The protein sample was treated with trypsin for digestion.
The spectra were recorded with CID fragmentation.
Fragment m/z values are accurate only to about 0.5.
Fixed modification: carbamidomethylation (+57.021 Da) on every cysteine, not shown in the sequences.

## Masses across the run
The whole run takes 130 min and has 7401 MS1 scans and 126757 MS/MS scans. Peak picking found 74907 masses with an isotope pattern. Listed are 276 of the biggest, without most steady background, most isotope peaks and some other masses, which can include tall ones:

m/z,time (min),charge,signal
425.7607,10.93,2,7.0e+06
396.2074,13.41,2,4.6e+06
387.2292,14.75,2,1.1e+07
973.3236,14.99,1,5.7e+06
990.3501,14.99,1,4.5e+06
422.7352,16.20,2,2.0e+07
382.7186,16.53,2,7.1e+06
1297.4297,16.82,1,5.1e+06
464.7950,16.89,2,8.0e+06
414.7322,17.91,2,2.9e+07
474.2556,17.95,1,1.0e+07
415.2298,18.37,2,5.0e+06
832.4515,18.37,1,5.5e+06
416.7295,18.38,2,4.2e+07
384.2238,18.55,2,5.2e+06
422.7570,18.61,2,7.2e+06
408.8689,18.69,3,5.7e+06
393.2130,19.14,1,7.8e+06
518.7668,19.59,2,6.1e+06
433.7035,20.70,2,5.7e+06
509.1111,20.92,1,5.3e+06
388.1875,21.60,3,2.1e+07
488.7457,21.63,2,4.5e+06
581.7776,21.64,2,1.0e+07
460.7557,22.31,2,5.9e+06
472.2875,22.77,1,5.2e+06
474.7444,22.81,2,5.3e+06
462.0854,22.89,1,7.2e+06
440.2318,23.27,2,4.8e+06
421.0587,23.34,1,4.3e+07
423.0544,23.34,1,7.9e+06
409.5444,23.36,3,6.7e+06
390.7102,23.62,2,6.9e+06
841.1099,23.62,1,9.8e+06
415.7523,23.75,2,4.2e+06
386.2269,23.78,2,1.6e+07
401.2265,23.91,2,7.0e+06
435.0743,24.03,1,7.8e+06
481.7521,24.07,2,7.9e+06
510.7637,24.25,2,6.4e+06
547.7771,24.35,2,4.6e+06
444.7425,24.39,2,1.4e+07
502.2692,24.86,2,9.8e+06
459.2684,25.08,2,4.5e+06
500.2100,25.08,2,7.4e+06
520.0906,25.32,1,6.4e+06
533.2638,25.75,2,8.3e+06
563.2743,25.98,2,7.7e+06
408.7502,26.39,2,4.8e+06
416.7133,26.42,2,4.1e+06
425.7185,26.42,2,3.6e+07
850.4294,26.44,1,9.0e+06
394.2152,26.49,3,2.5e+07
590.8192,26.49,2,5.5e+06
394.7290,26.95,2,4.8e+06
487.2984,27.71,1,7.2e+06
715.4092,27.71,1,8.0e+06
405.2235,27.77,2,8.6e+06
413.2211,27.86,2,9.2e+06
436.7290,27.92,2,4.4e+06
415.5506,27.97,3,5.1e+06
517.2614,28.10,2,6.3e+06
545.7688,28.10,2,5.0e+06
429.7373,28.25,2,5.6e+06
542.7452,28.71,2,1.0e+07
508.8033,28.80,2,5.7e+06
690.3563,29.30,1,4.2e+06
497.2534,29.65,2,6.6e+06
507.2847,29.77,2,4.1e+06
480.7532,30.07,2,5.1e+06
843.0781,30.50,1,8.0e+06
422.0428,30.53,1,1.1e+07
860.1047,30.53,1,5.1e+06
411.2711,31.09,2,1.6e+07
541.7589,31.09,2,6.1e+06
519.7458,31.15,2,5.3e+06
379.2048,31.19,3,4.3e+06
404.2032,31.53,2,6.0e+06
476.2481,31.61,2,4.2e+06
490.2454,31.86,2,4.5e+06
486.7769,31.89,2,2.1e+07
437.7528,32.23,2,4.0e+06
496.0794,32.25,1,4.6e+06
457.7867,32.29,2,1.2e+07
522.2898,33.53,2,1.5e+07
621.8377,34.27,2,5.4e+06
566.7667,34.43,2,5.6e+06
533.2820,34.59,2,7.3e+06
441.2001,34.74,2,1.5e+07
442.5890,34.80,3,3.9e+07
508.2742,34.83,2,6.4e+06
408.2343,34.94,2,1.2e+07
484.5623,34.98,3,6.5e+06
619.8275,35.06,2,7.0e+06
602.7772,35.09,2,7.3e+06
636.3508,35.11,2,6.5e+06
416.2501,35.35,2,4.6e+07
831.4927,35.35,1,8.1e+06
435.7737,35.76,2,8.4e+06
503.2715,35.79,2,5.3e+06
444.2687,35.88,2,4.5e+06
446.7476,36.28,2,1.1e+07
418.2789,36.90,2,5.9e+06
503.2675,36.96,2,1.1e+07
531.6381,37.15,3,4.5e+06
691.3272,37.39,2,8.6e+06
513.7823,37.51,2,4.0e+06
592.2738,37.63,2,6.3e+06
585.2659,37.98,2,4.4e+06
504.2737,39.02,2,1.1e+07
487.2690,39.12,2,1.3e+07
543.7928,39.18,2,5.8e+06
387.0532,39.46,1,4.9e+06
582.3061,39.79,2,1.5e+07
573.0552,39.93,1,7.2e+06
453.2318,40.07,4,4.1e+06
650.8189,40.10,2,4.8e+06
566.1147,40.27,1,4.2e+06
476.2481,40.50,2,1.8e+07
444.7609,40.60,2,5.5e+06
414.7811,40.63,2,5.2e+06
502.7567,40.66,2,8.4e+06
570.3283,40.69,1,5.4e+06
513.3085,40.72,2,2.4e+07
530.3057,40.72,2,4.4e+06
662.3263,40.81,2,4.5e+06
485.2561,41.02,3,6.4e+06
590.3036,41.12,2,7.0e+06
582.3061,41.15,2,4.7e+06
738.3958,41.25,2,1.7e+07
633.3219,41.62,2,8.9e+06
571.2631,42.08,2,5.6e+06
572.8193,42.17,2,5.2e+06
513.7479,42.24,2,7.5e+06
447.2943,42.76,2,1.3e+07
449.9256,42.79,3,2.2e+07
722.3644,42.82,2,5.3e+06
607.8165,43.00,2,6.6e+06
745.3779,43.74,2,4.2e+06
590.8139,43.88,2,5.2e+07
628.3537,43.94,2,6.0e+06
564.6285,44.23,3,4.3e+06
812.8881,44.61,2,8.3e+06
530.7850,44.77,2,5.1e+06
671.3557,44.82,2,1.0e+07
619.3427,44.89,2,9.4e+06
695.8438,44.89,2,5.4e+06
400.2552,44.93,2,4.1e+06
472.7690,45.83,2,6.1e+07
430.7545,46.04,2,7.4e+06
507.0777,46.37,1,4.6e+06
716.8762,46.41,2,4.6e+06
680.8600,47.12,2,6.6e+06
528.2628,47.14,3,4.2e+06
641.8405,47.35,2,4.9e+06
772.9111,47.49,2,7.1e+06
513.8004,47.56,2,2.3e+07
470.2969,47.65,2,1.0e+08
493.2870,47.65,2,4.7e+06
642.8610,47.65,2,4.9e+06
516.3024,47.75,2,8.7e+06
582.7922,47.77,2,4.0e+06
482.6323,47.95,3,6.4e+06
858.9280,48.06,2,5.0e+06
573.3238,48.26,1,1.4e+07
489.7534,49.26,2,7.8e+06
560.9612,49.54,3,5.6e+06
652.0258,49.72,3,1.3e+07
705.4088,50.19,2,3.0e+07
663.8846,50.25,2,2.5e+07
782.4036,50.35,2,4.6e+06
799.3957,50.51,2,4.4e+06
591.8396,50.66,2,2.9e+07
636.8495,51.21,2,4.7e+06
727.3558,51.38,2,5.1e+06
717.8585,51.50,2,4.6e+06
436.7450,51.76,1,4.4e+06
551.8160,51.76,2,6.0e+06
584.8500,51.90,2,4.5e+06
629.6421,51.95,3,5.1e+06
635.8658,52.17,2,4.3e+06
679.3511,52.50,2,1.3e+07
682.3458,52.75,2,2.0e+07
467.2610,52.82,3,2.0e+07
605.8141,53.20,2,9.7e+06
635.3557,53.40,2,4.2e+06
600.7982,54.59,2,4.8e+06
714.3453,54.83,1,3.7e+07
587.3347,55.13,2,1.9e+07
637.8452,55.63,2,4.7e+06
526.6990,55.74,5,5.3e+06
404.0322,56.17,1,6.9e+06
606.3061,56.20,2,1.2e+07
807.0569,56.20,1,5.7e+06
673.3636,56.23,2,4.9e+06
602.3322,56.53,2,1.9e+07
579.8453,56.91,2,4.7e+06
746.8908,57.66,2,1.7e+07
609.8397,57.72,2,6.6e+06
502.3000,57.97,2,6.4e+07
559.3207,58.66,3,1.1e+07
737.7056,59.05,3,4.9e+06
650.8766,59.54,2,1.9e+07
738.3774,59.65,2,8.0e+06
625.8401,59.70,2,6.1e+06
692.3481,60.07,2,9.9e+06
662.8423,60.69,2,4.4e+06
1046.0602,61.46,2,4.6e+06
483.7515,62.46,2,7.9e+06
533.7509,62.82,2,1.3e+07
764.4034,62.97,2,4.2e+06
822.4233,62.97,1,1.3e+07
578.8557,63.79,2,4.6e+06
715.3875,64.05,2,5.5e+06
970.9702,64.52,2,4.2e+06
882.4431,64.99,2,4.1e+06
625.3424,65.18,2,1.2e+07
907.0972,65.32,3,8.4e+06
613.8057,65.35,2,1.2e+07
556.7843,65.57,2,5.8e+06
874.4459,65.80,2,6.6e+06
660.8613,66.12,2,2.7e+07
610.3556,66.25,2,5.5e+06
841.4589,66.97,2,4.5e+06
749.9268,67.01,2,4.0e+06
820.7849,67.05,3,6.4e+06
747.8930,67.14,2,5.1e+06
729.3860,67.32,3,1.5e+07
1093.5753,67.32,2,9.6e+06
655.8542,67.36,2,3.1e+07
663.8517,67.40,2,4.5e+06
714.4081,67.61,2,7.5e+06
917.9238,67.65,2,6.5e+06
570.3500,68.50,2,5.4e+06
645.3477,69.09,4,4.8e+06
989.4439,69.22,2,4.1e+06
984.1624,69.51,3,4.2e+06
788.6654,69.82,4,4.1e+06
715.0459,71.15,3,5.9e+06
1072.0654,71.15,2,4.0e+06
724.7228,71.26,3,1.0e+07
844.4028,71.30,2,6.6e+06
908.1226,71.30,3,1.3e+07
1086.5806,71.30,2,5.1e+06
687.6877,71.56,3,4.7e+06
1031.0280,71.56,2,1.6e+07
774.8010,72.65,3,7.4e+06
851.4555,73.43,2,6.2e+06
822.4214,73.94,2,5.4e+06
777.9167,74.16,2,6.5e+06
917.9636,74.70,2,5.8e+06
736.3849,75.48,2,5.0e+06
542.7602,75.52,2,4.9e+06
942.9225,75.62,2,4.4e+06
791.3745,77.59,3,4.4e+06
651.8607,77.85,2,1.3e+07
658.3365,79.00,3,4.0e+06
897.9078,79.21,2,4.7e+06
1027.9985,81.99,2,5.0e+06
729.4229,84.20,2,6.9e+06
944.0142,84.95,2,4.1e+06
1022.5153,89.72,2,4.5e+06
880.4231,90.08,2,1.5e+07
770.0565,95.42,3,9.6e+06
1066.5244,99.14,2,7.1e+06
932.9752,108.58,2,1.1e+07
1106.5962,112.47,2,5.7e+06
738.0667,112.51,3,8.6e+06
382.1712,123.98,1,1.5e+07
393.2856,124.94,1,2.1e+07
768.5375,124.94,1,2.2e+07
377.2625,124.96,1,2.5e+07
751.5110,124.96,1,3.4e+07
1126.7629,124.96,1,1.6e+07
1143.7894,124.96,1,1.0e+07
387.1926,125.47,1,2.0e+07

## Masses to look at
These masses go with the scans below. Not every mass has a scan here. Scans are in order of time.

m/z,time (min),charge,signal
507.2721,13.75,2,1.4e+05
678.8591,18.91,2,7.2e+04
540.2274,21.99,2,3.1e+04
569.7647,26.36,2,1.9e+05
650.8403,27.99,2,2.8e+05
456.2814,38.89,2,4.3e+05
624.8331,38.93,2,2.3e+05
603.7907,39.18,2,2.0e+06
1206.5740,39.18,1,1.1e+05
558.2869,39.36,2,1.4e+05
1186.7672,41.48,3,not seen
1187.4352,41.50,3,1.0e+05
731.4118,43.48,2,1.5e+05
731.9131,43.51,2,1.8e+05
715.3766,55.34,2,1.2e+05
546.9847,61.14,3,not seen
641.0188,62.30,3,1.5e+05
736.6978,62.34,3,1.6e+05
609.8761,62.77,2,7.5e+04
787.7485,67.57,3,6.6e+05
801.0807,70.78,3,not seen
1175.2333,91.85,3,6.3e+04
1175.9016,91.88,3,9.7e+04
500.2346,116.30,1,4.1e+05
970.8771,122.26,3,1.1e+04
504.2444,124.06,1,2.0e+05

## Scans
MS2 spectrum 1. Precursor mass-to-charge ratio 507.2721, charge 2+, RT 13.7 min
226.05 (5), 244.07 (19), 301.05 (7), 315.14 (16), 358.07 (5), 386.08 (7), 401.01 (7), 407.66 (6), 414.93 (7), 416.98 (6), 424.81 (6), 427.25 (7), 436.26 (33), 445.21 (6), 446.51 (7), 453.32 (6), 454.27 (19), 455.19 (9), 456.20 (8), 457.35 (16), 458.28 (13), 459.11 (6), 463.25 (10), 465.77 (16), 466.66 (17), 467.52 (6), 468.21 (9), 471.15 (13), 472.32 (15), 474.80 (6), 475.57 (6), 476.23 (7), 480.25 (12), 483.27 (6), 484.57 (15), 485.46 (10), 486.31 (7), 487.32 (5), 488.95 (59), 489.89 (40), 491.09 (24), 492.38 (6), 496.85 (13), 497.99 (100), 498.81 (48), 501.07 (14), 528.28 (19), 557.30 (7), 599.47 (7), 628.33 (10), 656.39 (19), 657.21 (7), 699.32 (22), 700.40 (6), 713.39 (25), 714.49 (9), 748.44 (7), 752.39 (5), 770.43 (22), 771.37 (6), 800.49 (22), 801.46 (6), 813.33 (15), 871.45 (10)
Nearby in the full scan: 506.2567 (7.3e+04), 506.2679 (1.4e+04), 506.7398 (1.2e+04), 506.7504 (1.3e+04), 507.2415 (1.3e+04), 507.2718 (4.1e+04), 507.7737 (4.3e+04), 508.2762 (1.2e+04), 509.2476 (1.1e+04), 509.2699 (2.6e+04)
Rank 1: AAASGGAAAAAPK (prob. 0.99)
Matched peaks:
244.07 y2
315.14 y3
457.35 y5
528.28 y6
599.47 y7
656.39 y8
713.39 y9
800.49 y10
871.45 y11
436.26 y11^2
301.05 b4
358.07 b5
557.30 b8
628.33 b9
699.32 b10
770.43 b11
226.05 y2-H2O
468.21 b7-H2O
752.39 b11-H2O
497.99 prec-H2O^2
657.21 y8 M+1
700.40 b10 M+1
714.49 y9 M+1
771.37 b11 M+1
801.46 y10 M+1

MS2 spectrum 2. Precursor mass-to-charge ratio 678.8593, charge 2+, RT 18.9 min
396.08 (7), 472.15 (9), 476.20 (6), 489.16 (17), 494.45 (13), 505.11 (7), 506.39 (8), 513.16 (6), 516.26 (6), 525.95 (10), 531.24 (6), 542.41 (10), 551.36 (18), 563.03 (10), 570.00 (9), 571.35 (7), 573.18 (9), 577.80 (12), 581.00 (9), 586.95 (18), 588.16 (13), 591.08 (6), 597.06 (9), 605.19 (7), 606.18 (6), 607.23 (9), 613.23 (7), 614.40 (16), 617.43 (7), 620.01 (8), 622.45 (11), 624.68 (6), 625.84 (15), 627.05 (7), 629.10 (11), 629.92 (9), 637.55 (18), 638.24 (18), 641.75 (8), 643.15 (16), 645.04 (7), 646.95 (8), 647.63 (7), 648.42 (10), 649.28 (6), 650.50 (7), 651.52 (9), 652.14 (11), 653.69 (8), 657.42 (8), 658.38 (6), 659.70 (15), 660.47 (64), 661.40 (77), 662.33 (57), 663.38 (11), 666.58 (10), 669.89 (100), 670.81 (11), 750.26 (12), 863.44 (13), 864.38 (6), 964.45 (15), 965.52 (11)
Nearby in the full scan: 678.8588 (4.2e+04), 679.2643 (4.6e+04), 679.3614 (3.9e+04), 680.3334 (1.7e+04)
Rank 1: LAAHTLSSSSSPAK (prob. 0.99)
Matched peaks:
489.16 y5
750.26 y8
863.44 y9
964.45 y10
551.36 y11^2
586.95 y12^2
622.45 y13^2
494.45 b5
607.23 b6
476.20 b5-H2O
669.89 prec-H2O^2
864.38 y9 M+1
965.52 y10 M+1

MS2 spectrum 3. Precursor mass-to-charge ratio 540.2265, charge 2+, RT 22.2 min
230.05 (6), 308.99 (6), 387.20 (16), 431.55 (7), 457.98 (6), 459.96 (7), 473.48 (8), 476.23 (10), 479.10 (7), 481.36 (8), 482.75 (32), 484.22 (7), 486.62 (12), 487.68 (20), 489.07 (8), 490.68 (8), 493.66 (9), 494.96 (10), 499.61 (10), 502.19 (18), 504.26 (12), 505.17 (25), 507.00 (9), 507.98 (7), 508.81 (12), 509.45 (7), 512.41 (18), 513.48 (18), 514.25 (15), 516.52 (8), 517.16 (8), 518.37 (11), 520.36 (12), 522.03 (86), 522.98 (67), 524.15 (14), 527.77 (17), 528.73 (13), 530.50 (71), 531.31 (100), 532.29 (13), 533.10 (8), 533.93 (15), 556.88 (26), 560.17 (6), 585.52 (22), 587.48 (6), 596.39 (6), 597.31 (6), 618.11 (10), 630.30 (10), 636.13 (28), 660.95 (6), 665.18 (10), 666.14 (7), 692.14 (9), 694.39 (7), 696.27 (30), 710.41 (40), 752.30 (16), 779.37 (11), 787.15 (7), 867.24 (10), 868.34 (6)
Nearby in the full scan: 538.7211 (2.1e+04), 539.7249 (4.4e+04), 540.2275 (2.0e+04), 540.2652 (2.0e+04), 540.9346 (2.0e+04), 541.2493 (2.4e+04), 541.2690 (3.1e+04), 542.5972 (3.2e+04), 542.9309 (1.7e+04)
Rank 1: NPDSYDPDR selected as M+1 (prob. 0.99)
Matched peaks:
387.20 y3
502.19 y4
665.18 y5
752.30 y6
867.24 y7
482.75 y8^2
692.14 b6
484.22 y4-H2O
308.99 b3-H2O
560.17 b5-NH3
530.50 prec-H2O^2
868.34 y7 M+1

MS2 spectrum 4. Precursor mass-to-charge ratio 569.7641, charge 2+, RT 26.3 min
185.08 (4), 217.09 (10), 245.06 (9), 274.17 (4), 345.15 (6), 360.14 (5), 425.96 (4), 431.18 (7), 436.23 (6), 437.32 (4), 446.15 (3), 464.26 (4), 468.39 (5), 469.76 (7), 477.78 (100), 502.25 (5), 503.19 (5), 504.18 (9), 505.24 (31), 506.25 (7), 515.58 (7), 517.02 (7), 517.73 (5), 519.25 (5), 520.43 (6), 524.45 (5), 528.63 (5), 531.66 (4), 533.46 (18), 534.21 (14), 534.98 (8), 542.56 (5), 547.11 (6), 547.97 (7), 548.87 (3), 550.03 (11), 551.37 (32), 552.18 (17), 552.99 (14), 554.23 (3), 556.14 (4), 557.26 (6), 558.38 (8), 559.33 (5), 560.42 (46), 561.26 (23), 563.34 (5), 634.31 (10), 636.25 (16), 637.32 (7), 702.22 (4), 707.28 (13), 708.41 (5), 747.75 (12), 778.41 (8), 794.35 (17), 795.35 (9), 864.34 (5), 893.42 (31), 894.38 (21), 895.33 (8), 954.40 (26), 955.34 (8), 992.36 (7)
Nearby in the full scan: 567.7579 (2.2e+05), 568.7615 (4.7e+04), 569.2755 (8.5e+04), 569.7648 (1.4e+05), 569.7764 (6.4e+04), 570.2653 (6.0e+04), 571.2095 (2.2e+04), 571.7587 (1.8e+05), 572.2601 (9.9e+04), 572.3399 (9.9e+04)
Rank 1: AICCTSDLAK (prob. 0.95)
Matched peaks:
446.15 y4
634.31 y6
794.35 y7
954.40 y8
477.78 y8^2
185.08 b2
345.15 b3
505.24 b4
992.36 b9
893.42 a8
560.42 prec-H2O^2
506.25 b4 M+1
795.35 y7 M+1
955.34 y8 M+1

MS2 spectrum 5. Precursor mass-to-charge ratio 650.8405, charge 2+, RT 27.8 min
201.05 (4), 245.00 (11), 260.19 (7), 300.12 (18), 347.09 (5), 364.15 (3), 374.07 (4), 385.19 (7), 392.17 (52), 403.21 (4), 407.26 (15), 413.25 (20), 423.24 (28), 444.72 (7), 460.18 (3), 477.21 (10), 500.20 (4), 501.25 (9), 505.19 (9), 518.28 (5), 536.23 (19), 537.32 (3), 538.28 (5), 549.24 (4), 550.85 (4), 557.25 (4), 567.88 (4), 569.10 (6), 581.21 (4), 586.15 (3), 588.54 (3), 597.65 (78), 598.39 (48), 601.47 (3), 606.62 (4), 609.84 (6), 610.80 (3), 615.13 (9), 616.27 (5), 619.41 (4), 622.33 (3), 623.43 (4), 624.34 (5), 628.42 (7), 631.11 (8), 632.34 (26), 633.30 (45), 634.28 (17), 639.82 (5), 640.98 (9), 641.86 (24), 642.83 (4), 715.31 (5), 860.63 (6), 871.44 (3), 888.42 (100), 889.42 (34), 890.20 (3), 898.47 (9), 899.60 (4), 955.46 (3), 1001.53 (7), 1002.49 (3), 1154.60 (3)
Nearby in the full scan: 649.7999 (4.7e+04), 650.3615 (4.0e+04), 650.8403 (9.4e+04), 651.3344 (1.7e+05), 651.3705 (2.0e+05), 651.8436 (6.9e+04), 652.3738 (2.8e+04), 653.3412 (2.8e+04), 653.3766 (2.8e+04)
Rank 1: AEVLPASSEAAQK (prob. 0.99)
Matched peaks:
633.30 y6
888.42 y9
444.72 y9^2
1001.53 y10
501.25 y10^2
550.85 y11^2
201.05 b2
300.12 b3
413.25 b4
581.21 b6
955.46 b10
1154.60 b12
871.44 y9-NH3
385.19 a4
615.13 y12^2 or y6-H2O
641.86 prec-H2O^2
634.28 y6 M+1
889.42 y9 M+1
1002.49 y10 M+1

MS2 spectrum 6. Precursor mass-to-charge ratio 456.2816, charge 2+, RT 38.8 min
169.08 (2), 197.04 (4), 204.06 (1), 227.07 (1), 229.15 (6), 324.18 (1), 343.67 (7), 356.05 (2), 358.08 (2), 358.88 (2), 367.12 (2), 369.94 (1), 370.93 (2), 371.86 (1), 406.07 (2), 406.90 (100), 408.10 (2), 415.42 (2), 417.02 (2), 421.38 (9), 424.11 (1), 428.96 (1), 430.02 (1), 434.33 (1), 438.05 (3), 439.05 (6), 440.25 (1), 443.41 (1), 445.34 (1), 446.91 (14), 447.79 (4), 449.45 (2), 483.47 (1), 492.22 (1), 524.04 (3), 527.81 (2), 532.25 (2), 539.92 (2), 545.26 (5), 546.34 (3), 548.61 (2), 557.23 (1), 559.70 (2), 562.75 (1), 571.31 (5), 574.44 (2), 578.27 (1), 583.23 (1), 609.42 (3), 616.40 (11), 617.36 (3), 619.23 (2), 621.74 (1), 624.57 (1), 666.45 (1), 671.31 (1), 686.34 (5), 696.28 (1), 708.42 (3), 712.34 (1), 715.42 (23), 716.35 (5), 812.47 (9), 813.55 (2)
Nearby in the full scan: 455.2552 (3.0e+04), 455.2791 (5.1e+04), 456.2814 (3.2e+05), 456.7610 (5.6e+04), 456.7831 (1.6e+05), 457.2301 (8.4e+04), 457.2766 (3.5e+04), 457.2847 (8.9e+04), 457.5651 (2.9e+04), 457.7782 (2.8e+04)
Rank 1: VPVAELVGK (prob. 0.99)
Matched peaks:
545.26 y5
616.40 y6
715.42 y7
812.47 y8
406.90 y8^2
197.04 b2
367.12 b4
609.42 b6
708.42 b7
169.08 a2
446.91 prec-H2O^2
617.36 y6 M+1
716.35 y7 M+1
813.55 y8 M+1

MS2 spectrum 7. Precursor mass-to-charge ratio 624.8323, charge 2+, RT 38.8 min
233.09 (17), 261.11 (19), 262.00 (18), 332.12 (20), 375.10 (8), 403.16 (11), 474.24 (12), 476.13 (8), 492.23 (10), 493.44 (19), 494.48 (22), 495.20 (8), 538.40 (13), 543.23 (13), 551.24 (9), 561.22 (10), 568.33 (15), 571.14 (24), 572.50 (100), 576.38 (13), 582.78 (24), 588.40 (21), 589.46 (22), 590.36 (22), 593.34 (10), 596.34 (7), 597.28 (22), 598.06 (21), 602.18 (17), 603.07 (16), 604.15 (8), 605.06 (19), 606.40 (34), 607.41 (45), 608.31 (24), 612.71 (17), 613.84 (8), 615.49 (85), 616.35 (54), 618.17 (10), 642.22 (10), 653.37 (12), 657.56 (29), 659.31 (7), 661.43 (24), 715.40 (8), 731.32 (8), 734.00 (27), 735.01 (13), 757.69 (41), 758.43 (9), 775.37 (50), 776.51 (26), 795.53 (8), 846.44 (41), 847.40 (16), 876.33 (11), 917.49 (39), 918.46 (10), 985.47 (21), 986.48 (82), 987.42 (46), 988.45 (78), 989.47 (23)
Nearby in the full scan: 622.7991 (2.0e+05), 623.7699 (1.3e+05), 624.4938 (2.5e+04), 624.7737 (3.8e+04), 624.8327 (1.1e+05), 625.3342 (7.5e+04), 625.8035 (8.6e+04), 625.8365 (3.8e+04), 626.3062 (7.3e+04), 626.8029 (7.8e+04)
Rank 1: FLAAANANSLEK (prob. 0.99)
Matched peaks:
476.13 y4
590.36 y5
661.43 y6
775.37 y7
846.44 y8
917.49 y9
988.45 y10
261.11 b2
332.12 b3
403.16 b4
474.24 b5
588.40 b6
659.31 b7
758.43 y7-NH3
233.09 a2
615.49 prec-H2O^2
776.51 y7 M+1
847.40 y8 M+1
918.46 y9 M+1
989.47 y10 M+1

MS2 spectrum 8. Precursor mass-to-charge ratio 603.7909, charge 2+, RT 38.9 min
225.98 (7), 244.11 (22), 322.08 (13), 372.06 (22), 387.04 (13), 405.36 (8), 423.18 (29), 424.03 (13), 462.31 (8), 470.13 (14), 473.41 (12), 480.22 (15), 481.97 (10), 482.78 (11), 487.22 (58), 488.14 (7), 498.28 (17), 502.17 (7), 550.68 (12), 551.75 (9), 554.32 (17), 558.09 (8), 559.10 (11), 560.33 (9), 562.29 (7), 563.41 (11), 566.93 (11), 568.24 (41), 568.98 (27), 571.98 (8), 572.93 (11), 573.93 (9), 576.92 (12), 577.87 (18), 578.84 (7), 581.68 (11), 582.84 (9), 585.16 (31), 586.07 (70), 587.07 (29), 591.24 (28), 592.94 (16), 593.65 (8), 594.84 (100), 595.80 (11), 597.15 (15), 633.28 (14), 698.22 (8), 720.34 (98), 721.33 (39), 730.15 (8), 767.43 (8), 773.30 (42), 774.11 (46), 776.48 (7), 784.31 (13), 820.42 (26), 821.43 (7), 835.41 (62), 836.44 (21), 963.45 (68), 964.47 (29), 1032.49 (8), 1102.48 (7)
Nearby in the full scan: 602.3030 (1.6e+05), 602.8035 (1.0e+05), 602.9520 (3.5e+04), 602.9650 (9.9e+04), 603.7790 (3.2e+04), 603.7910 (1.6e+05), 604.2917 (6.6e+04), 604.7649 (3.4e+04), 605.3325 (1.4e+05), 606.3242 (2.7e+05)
Rank 1: NEQDPSLTFR (prob. 0.99)
Matched peaks:
322.08 y2
423.18 y3
720.34 y6
835.41 y7
963.45 y8
244.11 b2
372.06 b3
487.22 b4
784.31 b7
1032.49 b9
225.98 b2-H2O
470.13 b4-NH3
594.84 prec-H2O^2
488.14 b4 M+1
721.33 y6 M+1
836.44 y7 M+1
964.47 y8 M+1

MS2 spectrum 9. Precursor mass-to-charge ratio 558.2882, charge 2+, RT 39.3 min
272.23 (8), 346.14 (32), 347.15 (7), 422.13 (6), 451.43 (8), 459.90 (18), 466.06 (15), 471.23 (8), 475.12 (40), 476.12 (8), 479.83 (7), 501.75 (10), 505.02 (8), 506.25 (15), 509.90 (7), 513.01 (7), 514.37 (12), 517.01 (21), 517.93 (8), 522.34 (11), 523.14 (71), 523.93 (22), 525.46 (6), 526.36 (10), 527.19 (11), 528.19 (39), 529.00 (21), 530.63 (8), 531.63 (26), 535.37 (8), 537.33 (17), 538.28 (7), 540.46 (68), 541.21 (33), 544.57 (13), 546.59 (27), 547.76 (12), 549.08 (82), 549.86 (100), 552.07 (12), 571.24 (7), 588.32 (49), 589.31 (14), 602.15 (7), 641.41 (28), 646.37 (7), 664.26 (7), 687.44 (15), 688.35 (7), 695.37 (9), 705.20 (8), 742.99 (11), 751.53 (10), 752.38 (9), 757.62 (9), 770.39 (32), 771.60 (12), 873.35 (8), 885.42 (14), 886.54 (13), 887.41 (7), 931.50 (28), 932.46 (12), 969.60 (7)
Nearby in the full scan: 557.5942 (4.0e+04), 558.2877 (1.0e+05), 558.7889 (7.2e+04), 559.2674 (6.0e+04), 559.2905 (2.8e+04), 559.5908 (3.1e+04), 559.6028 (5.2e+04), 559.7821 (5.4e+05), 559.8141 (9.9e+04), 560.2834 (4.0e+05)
Rank 1: AIDEVLEGNR (prob. 0.99)
Matched peaks:
346.14 y3
475.12 y4
588.32 y5
687.44 y6
931.50 y8
523.14 y9^2
528.19 b5
641.41 b6
770.39 b7
571.24 y5-NH3
549.08 prec-H2O^2
476.12 y4 M+1
589.31 y5 M+1
688.35 y6 M+1
932.46 y8 M+1

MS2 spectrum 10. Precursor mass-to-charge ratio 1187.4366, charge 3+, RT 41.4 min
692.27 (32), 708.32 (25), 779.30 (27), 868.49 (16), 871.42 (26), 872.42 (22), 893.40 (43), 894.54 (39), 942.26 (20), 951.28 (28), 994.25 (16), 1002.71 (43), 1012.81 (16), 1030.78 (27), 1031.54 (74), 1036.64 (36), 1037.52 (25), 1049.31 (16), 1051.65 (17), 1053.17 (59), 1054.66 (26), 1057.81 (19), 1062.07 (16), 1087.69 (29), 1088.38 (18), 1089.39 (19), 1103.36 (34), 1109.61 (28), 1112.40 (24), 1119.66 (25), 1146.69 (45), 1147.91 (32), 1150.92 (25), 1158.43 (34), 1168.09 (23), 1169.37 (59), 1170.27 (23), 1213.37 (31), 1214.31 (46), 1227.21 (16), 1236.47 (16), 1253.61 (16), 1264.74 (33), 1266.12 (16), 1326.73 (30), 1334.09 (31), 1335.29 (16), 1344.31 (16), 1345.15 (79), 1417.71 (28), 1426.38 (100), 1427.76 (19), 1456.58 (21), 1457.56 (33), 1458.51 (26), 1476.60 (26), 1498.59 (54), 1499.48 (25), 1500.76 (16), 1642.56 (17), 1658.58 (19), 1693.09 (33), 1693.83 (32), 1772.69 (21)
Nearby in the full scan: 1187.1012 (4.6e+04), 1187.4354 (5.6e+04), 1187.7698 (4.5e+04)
Rank 1: LDHNEVYCGSCYGSEESDDQCCNSCEEVR selected as M+2 (prob. 0.99)
Matched peaks:
692.27 y5
779.30 y6
893.40 y7
1213.37 y9
1456.58 y11
1658.58 y13
1002.71 y16^2
1030.78 y17^2
1112.40 y18^2
1264.74 y21^2
1344.31 y22^2
1426.38 y23^2
708.32 b6
871.42 b7
1088.38 b9
1498.59 b12
1642.56 b14
1109.61 b19^2
1253.61 b21^2
1693.09 b28^2
1158.43 b10-NH3
1499.48 b12 M+1

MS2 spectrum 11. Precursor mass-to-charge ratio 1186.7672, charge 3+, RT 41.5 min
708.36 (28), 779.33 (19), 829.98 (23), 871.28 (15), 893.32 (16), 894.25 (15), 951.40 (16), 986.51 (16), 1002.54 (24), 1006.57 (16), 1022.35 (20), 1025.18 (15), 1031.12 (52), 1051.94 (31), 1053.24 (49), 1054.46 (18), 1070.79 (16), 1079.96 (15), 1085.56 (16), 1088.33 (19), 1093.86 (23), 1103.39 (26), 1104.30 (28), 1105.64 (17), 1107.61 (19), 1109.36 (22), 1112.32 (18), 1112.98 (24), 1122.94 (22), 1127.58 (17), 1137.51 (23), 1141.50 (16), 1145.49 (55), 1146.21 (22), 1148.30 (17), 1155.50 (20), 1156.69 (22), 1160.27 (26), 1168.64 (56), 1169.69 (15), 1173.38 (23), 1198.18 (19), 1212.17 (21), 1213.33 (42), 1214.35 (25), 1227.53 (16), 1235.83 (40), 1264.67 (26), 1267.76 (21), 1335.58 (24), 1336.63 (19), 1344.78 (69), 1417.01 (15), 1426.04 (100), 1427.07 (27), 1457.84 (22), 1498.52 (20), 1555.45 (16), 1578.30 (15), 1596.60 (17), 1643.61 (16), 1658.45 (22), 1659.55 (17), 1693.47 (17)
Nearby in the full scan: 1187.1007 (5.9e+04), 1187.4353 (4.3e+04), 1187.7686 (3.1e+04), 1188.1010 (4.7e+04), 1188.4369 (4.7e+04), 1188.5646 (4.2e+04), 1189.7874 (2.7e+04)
Rank 1: LDHNEVYCGSCYGSEESDDQCCNSCEEVR (prob. 0.99)
Matched peaks:
779.33 y6
893.32 y7
1053.24 y8
1213.33 y9
1658.45 y13
1002.54 y16^2
1031.12 y17^2
1112.32 y18^2
1235.83 y20^2
1264.67 y21^2
1344.78 y22^2
1426.04 y23^2
708.36 b6
871.28 b7
1088.33 b9
1498.52 b12
1555.45 b13
1051.94 b18^2
1109.36 b19^2
1173.38 b20^2
1335.58 b11 or y22-H2O^2
1214.35 y9 M+1
1659.55 y13 M+1

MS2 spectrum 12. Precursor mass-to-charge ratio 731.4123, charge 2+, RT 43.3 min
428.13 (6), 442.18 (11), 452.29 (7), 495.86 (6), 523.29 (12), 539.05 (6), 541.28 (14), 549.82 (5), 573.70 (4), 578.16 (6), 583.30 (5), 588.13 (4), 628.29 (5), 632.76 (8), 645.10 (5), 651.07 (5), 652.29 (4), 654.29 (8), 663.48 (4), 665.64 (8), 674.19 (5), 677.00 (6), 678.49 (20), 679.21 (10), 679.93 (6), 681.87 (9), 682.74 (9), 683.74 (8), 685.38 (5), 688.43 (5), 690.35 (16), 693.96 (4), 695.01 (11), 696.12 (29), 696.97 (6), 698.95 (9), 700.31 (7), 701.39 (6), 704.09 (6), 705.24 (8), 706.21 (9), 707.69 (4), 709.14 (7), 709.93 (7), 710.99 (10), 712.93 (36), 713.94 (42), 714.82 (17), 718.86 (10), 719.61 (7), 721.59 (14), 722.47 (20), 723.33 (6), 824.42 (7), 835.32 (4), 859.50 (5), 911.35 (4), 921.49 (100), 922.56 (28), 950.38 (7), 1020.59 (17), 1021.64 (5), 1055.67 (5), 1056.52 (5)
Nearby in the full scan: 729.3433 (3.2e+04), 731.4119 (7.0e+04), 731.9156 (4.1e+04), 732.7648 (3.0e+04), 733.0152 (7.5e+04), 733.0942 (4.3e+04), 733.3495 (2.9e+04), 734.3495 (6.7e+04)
Rank 1: ASGLLVPGLASHSPR (prob. 0.99)
Matched peaks:
583.30 y5
654.29 y6
824.42 y8
921.49 y9
1020.59 y10
696.12 y14^2
442.18 b5
541.28 b6
523.29 b6-H2O
722.47 prec-H2O^2
922.56 y9 M+1
1021.64 y10 M+1

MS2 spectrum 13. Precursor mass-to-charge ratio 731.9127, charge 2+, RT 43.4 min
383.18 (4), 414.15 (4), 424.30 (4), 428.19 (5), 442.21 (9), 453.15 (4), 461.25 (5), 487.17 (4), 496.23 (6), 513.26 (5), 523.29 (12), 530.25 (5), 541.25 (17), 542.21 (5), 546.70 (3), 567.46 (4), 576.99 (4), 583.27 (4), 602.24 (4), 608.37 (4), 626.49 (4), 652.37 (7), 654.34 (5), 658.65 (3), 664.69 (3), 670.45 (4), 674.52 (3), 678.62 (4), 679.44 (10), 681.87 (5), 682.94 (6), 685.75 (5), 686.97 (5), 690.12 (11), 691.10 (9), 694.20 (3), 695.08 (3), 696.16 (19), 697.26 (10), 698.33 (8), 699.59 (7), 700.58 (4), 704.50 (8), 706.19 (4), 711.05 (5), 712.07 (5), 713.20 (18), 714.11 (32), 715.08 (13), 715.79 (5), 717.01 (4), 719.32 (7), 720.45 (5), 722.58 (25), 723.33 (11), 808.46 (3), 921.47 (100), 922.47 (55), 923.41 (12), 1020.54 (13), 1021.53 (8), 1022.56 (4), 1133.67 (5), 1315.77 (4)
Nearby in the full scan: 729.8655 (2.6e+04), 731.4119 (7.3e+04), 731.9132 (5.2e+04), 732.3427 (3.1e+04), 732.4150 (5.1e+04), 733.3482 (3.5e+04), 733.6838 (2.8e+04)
Rank 1: ASGLLVPGLASHSPR selected as M+1 (prob. 0.99)
Matched peaks:
496.23 y4
583.27 y5
654.34 y6
921.47 y9
461.25 y9^2
1020.54 y10
1133.67 y11
652.37 y13^2
696.16 y14^2
442.21 b5
541.25 b6
808.46 b9
424.30 b5-H2O
523.29 b6-H2O
414.15 a5
513.26 a6
722.58 prec-H2O^2
723.33 prec-NH3^2
542.21 b6 M+1
922.47 y9 M+1
1021.53 y10 M+1

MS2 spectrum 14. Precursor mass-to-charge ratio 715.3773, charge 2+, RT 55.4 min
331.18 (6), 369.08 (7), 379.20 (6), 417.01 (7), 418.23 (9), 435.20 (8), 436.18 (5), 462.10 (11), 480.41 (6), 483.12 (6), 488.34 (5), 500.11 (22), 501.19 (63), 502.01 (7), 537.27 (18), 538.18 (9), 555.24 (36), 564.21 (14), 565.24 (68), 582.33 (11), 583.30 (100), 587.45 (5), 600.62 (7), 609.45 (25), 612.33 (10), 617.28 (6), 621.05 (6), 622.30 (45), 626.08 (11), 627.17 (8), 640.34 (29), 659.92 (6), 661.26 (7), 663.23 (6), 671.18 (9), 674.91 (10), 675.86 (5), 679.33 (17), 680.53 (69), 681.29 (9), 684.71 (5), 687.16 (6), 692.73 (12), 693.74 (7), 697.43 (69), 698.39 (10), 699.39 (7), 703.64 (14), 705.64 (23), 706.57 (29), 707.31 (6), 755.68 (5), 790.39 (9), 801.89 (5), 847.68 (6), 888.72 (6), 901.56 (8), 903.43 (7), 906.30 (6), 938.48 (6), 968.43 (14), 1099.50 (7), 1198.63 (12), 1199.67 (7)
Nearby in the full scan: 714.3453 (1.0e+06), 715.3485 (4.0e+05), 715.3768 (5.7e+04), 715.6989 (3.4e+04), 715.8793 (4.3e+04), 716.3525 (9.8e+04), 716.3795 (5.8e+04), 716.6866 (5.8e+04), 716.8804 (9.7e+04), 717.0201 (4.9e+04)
Rank 1: IVQDALDNVMVGR (prob. 0.70)
Matched peaks:
331.18 y3
462.10 y4
790.39 y7
903.43 y8
609.45 y11^2
640.34 b6
968.43 b9
1099.50 b10
1198.63 b11
622.30 b6-H2O
612.33 a6
706.57 prec-H2O^2
1199.67 b11 M+1

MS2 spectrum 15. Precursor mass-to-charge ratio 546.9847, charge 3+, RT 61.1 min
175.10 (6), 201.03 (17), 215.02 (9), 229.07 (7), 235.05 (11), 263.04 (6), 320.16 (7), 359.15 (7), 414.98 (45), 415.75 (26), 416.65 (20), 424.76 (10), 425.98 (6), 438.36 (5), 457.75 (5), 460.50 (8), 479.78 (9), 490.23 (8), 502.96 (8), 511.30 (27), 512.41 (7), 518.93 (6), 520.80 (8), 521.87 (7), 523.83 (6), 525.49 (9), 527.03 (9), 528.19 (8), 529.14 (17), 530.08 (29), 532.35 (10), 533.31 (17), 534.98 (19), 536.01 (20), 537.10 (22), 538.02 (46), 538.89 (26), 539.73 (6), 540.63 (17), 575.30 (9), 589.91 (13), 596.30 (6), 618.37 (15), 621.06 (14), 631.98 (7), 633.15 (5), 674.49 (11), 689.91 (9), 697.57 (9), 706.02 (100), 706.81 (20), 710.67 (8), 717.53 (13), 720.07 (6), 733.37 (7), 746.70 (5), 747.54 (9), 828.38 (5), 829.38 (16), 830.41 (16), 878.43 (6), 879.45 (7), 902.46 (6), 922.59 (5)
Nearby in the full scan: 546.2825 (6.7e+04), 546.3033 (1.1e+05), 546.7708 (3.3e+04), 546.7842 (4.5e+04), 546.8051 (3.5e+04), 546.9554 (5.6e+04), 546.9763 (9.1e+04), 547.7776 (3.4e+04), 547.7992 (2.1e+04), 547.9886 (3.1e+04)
Rank 1: LLKPDEIIVQIDSR (prob. 0.45); or LLKPDELIVQIDSR (prob. 0.45)
The I/L forms fit the peaks equally well.
Matched peaks for the leading candidate:
175.10 y1
490.23 y4
618.37 y5
717.53 y6
830.41 y7
537.10 y9^2
922.59 b8
511.30 b9^2
575.30 b10^2
631.98 b11^2

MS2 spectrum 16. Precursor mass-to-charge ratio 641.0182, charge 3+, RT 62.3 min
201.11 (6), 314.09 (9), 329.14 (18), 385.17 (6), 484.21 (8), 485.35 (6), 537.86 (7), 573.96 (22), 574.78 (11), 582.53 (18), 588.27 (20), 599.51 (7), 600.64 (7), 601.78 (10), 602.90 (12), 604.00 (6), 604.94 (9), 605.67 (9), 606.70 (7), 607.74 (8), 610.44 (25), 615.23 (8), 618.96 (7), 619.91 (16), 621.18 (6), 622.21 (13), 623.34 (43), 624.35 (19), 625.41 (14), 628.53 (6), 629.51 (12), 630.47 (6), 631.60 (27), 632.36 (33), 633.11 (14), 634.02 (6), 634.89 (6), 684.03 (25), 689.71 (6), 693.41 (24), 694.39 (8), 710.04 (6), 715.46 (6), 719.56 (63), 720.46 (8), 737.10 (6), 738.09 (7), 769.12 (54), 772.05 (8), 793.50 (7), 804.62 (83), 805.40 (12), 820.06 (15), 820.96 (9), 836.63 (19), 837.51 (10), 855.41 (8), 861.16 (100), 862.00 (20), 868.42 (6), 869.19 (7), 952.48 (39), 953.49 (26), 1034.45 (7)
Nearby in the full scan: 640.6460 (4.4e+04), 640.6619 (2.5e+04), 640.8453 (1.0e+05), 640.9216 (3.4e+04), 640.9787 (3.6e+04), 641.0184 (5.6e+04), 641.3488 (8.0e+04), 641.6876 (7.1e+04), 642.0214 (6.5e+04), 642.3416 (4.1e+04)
Rank 1: AEIAVAYEGLYDKPLLR (prob. 0.90)
Matched peaks:
537.86 y9^2
684.03 y11^2
719.56 y12^2
769.12 y13^2
804.62 y14^2
861.16 y15^2
201.11 b2
314.09 b3
385.17 b4
484.21 b5

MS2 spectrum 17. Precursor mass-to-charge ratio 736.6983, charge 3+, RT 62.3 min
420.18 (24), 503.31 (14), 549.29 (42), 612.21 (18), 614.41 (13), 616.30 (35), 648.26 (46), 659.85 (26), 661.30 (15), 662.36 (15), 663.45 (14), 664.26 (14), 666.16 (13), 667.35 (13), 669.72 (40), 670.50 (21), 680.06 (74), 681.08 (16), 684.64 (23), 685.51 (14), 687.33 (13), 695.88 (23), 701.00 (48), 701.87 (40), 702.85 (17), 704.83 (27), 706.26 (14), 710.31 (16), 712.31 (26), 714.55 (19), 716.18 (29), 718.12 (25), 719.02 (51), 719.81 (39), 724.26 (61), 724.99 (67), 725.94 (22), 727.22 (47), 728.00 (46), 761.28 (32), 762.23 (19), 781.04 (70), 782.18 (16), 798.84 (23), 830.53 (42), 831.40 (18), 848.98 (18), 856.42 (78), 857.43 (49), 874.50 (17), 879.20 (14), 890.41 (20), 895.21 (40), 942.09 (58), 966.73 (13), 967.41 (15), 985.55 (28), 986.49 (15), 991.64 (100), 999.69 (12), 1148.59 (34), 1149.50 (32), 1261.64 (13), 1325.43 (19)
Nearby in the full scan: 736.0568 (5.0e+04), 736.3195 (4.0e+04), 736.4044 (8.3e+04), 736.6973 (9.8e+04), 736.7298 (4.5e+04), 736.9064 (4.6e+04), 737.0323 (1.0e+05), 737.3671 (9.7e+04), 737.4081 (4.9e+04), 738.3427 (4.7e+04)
Rank 1: LLVWDRNEEYELVEGSEK (prob. 0.99)
Matched peaks:
420.18 y4
549.29 y5
648.26 y6
761.28 y7
890.41 y8
848.98 y14^2
942.09 y15^2
991.64 y16^2
659.85 b10^2
724.26 b11^2
781.04 b12^2
830.53 b13^2
895.21 b14^2
967.41 b16^2
762.23 y7 M+1

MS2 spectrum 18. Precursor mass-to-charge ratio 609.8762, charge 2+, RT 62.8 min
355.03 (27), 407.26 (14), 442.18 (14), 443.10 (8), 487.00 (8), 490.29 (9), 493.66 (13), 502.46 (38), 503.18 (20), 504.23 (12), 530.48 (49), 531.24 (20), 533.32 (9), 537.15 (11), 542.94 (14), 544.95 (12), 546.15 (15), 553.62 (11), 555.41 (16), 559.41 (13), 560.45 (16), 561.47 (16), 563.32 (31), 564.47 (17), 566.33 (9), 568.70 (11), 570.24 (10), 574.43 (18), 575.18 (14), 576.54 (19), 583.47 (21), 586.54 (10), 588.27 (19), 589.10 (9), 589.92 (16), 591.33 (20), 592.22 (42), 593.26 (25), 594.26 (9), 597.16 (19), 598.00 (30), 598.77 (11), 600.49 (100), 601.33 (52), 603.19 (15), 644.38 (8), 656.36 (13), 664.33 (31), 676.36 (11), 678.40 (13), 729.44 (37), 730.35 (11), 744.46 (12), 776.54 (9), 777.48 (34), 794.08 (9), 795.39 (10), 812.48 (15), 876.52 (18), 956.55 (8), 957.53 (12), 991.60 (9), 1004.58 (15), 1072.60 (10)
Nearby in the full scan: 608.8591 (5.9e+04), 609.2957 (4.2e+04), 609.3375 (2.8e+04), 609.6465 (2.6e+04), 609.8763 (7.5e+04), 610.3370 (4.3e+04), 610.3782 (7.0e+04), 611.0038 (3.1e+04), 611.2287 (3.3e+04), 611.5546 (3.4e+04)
Rank 1: LTQVLTGVFLK (prob. 0.99)
Matched peaks:
407.26 y3
563.32 y5
664.33 y6
777.48 y7
876.52 y8
1004.58 y9
442.18 b4
555.41 b5
656.36 b6
812.48 b8
1072.60 b10
795.39 b8-NH3
600.49 prec-H2O^2

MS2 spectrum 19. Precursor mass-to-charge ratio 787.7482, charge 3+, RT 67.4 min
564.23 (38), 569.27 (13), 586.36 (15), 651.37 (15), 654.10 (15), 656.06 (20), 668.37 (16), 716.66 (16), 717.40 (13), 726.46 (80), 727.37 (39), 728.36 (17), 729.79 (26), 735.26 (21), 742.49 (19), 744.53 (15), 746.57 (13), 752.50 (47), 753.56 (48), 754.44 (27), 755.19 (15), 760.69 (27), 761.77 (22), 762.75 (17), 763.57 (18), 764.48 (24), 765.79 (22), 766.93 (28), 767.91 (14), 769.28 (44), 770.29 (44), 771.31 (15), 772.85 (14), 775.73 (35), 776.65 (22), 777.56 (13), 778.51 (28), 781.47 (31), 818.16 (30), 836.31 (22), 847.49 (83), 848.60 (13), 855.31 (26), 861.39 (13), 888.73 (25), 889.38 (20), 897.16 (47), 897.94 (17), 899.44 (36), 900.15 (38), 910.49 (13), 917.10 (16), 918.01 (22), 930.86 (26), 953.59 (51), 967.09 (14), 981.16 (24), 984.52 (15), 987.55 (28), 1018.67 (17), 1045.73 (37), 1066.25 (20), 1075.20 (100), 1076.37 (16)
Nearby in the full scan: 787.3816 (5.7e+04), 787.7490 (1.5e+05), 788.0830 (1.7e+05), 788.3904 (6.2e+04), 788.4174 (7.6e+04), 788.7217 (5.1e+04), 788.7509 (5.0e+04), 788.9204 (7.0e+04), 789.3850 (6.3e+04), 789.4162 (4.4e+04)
Rank 1: VLNELVLEPLKEEQYYEPR (prob. 0.99)
Matched peaks:
564.23 y4
855.31 y6
984.52 y7
726.46 y11^2
847.49 y13^2
897.16 y14^2
953.59 y15^2
1075.20 y17^2
569.27 b5
668.37 b6
781.47 b7
910.49 b8
818.16 b14^2
899.44 b15^2
981.16 b16^2
1045.73 b17^2

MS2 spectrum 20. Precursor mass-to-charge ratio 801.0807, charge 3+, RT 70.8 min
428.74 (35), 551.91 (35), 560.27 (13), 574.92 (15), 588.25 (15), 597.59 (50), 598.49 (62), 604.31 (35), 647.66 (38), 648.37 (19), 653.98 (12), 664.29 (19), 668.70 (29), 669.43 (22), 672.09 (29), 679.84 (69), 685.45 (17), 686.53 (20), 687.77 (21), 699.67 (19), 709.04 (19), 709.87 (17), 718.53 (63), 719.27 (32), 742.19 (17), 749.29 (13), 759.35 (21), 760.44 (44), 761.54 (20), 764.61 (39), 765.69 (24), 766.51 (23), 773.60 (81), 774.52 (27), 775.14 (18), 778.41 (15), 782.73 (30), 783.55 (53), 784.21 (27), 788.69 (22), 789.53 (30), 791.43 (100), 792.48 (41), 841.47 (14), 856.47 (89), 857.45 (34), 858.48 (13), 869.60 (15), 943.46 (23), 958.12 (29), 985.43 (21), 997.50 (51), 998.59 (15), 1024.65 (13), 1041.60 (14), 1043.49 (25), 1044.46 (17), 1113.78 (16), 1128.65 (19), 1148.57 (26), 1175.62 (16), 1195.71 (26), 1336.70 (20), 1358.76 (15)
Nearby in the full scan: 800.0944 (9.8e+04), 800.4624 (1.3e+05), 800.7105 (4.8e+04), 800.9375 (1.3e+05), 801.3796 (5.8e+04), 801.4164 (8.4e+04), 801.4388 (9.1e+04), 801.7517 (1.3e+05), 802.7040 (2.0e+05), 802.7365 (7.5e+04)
Rank 1: IDAWNSDKLPIYEPGLDEVVK (prob. 0.90)
Matched peaks:
759.35 y7
856.47 y8
428.74 y8^2
985.43 y9
1148.57 y10
574.92 y10^2
1358.76 y12
679.84 y12^2
1043.49 b9
709.04 b12^2
773.60 b13^2
685.45 y6-NH3
764.61 b13-H2O^2
841.47 b15-H2O^2
857.45 y8 M+1
1044.46 b9 M+1

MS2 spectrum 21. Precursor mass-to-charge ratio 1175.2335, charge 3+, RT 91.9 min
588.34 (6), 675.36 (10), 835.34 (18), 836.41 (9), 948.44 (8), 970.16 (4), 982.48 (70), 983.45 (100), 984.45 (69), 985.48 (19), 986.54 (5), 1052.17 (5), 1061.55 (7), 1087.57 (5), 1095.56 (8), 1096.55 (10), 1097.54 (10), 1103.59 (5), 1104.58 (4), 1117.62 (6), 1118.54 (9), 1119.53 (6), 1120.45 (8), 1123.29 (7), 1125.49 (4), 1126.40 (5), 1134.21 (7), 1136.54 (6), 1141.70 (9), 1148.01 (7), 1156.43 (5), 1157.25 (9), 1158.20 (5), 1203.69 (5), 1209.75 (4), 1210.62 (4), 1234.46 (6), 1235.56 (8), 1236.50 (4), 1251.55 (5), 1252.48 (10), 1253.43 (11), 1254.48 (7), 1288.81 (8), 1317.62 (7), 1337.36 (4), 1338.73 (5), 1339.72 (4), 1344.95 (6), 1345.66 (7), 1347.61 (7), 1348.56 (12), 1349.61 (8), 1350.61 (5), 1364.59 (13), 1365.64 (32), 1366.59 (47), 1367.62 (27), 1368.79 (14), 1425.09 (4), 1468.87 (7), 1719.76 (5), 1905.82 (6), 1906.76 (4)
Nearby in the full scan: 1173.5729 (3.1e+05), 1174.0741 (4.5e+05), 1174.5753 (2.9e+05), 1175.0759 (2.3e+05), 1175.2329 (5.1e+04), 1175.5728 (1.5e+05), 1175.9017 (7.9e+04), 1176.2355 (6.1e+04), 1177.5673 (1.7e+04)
Rank 1: FVPSVEGQLCSICELSVVGADASGLLCSPTQSR (prob. 0.90)
Matched peaks:
588.34 y5
675.36 y6
835.34 y7
948.44 y8
1061.55 y9
1118.54 y10
1117.62 b10
1317.62 b12
1719.76 b15
1905.82 b17
1203.69 b23^2
1288.81 b25^2
1468.87 b28^2
836.41 y7 M+1
1119.53 y10 M+1
1906.76 b17 M+1

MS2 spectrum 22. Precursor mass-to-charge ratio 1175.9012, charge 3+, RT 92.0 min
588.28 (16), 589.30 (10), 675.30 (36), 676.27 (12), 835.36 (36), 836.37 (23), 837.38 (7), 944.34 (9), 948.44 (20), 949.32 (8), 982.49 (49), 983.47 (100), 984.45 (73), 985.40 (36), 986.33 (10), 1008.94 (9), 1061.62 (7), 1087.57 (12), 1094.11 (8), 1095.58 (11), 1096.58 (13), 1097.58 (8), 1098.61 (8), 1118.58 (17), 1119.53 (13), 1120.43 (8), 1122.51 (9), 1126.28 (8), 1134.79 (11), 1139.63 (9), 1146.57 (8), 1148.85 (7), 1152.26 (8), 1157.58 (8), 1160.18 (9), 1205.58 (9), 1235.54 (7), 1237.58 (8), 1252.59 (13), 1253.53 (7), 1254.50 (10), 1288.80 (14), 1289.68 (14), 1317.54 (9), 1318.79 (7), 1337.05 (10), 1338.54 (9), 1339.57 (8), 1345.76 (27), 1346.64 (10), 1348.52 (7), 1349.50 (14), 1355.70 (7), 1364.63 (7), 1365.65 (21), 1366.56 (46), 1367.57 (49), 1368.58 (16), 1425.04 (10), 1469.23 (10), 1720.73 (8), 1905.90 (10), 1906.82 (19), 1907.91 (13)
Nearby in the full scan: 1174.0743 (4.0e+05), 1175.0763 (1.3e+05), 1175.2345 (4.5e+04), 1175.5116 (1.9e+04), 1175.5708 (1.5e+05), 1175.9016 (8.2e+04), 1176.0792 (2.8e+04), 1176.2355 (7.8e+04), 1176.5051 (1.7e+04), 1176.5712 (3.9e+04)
Rank 1: FVPSVEGQLCSICELSVVGADASGLLCSPTQSR selected as M+2 (prob. 0.85)
Matched peaks:
588.28 y5
675.30 y6
835.36 y7
948.44 y8
1061.62 y9
1118.58 y10
1205.58 y11
1317.54 b12
1905.90 b17
1160.18 b22^2
1288.80 b25^2
944.34 b17-H2O^2
676.27 y6 M+1
836.37 y7 M+1
949.32 y8 M+1
1119.53 y10 M+1

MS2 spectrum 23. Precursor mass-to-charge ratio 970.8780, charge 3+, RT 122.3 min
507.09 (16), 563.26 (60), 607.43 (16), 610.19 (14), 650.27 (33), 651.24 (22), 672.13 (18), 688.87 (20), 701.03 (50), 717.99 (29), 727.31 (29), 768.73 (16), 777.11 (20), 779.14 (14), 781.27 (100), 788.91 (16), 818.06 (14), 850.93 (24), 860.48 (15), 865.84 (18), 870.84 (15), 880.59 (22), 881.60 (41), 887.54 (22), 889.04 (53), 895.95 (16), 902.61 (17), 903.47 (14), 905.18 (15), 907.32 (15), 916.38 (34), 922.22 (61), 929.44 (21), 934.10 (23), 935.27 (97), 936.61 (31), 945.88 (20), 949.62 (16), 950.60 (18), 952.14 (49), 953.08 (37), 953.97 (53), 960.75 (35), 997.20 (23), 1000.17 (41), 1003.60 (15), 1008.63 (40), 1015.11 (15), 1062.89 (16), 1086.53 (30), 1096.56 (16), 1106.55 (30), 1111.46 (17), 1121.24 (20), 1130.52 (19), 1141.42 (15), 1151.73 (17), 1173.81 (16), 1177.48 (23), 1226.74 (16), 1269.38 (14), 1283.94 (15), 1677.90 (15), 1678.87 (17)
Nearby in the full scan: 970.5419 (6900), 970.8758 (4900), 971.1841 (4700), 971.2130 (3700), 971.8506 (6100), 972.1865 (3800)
Rank 1: VLM(ox)VVIPLQVVANIAQVVIDESGPYAR selected as M+1 (prob. 0.90)
Matched peaks:
563.26 y5
650.27 y6
779.14 y7
1106.55 y10
1015.11 y19^2
881.60 b8
788.91 b15^2
902.61 b17^2
952.14 b18^2
1008.63 b19^2
1130.52 b21^2

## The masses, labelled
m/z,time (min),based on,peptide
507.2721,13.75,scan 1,AAASGGAAAAAPK
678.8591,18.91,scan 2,LAAHTLSSSSSPAK
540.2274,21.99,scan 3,NPDSYDPDR selected as M+1
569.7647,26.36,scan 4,AICCTSDLAK
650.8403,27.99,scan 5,AEVLPASSEAAQK
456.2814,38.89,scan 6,VPVAELVGK
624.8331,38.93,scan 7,FLAAANANSLEK
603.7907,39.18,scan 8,NEQDPSLTFR
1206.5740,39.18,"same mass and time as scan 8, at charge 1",NEQDPSLTFR
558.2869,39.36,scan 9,AIDEVLEGNR
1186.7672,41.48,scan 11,LDHNEVYCGSCYGSEESDDQCCNSCEEVR
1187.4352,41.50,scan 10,LDHNEVYCGSCYGSEESDDQCCNSCEEVR selected as M+2
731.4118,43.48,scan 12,ASGLLVPGLASHSPR
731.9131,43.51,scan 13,ASGLLVPGLASHSPR selected as M+1
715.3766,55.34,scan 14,IVQDALDNVMVGR (uncertain)
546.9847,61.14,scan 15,LLKPDEIIVQIDSR (I or L uncertain)
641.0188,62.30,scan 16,AEIAVAYEGLYDKPLLR
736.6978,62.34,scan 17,LLVWDRNEEYELVEGSEK
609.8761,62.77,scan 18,LTQVLTGVFLK
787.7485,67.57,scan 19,VLNELVLEPLKEEQYYEPR
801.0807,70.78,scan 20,IDAWNSDKLPIYEPGLDEVVK
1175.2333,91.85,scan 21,FVPSVEGQLCSICELSVVGADASGLLCSPTQSR
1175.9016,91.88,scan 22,FVPSVEGQLCSICELSVVGADASGLLCSPTQSR selected as M+2
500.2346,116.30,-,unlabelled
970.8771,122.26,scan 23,VLM(ox)VVIPLQVVANIAQVVIDESGPYAR selected as M+1
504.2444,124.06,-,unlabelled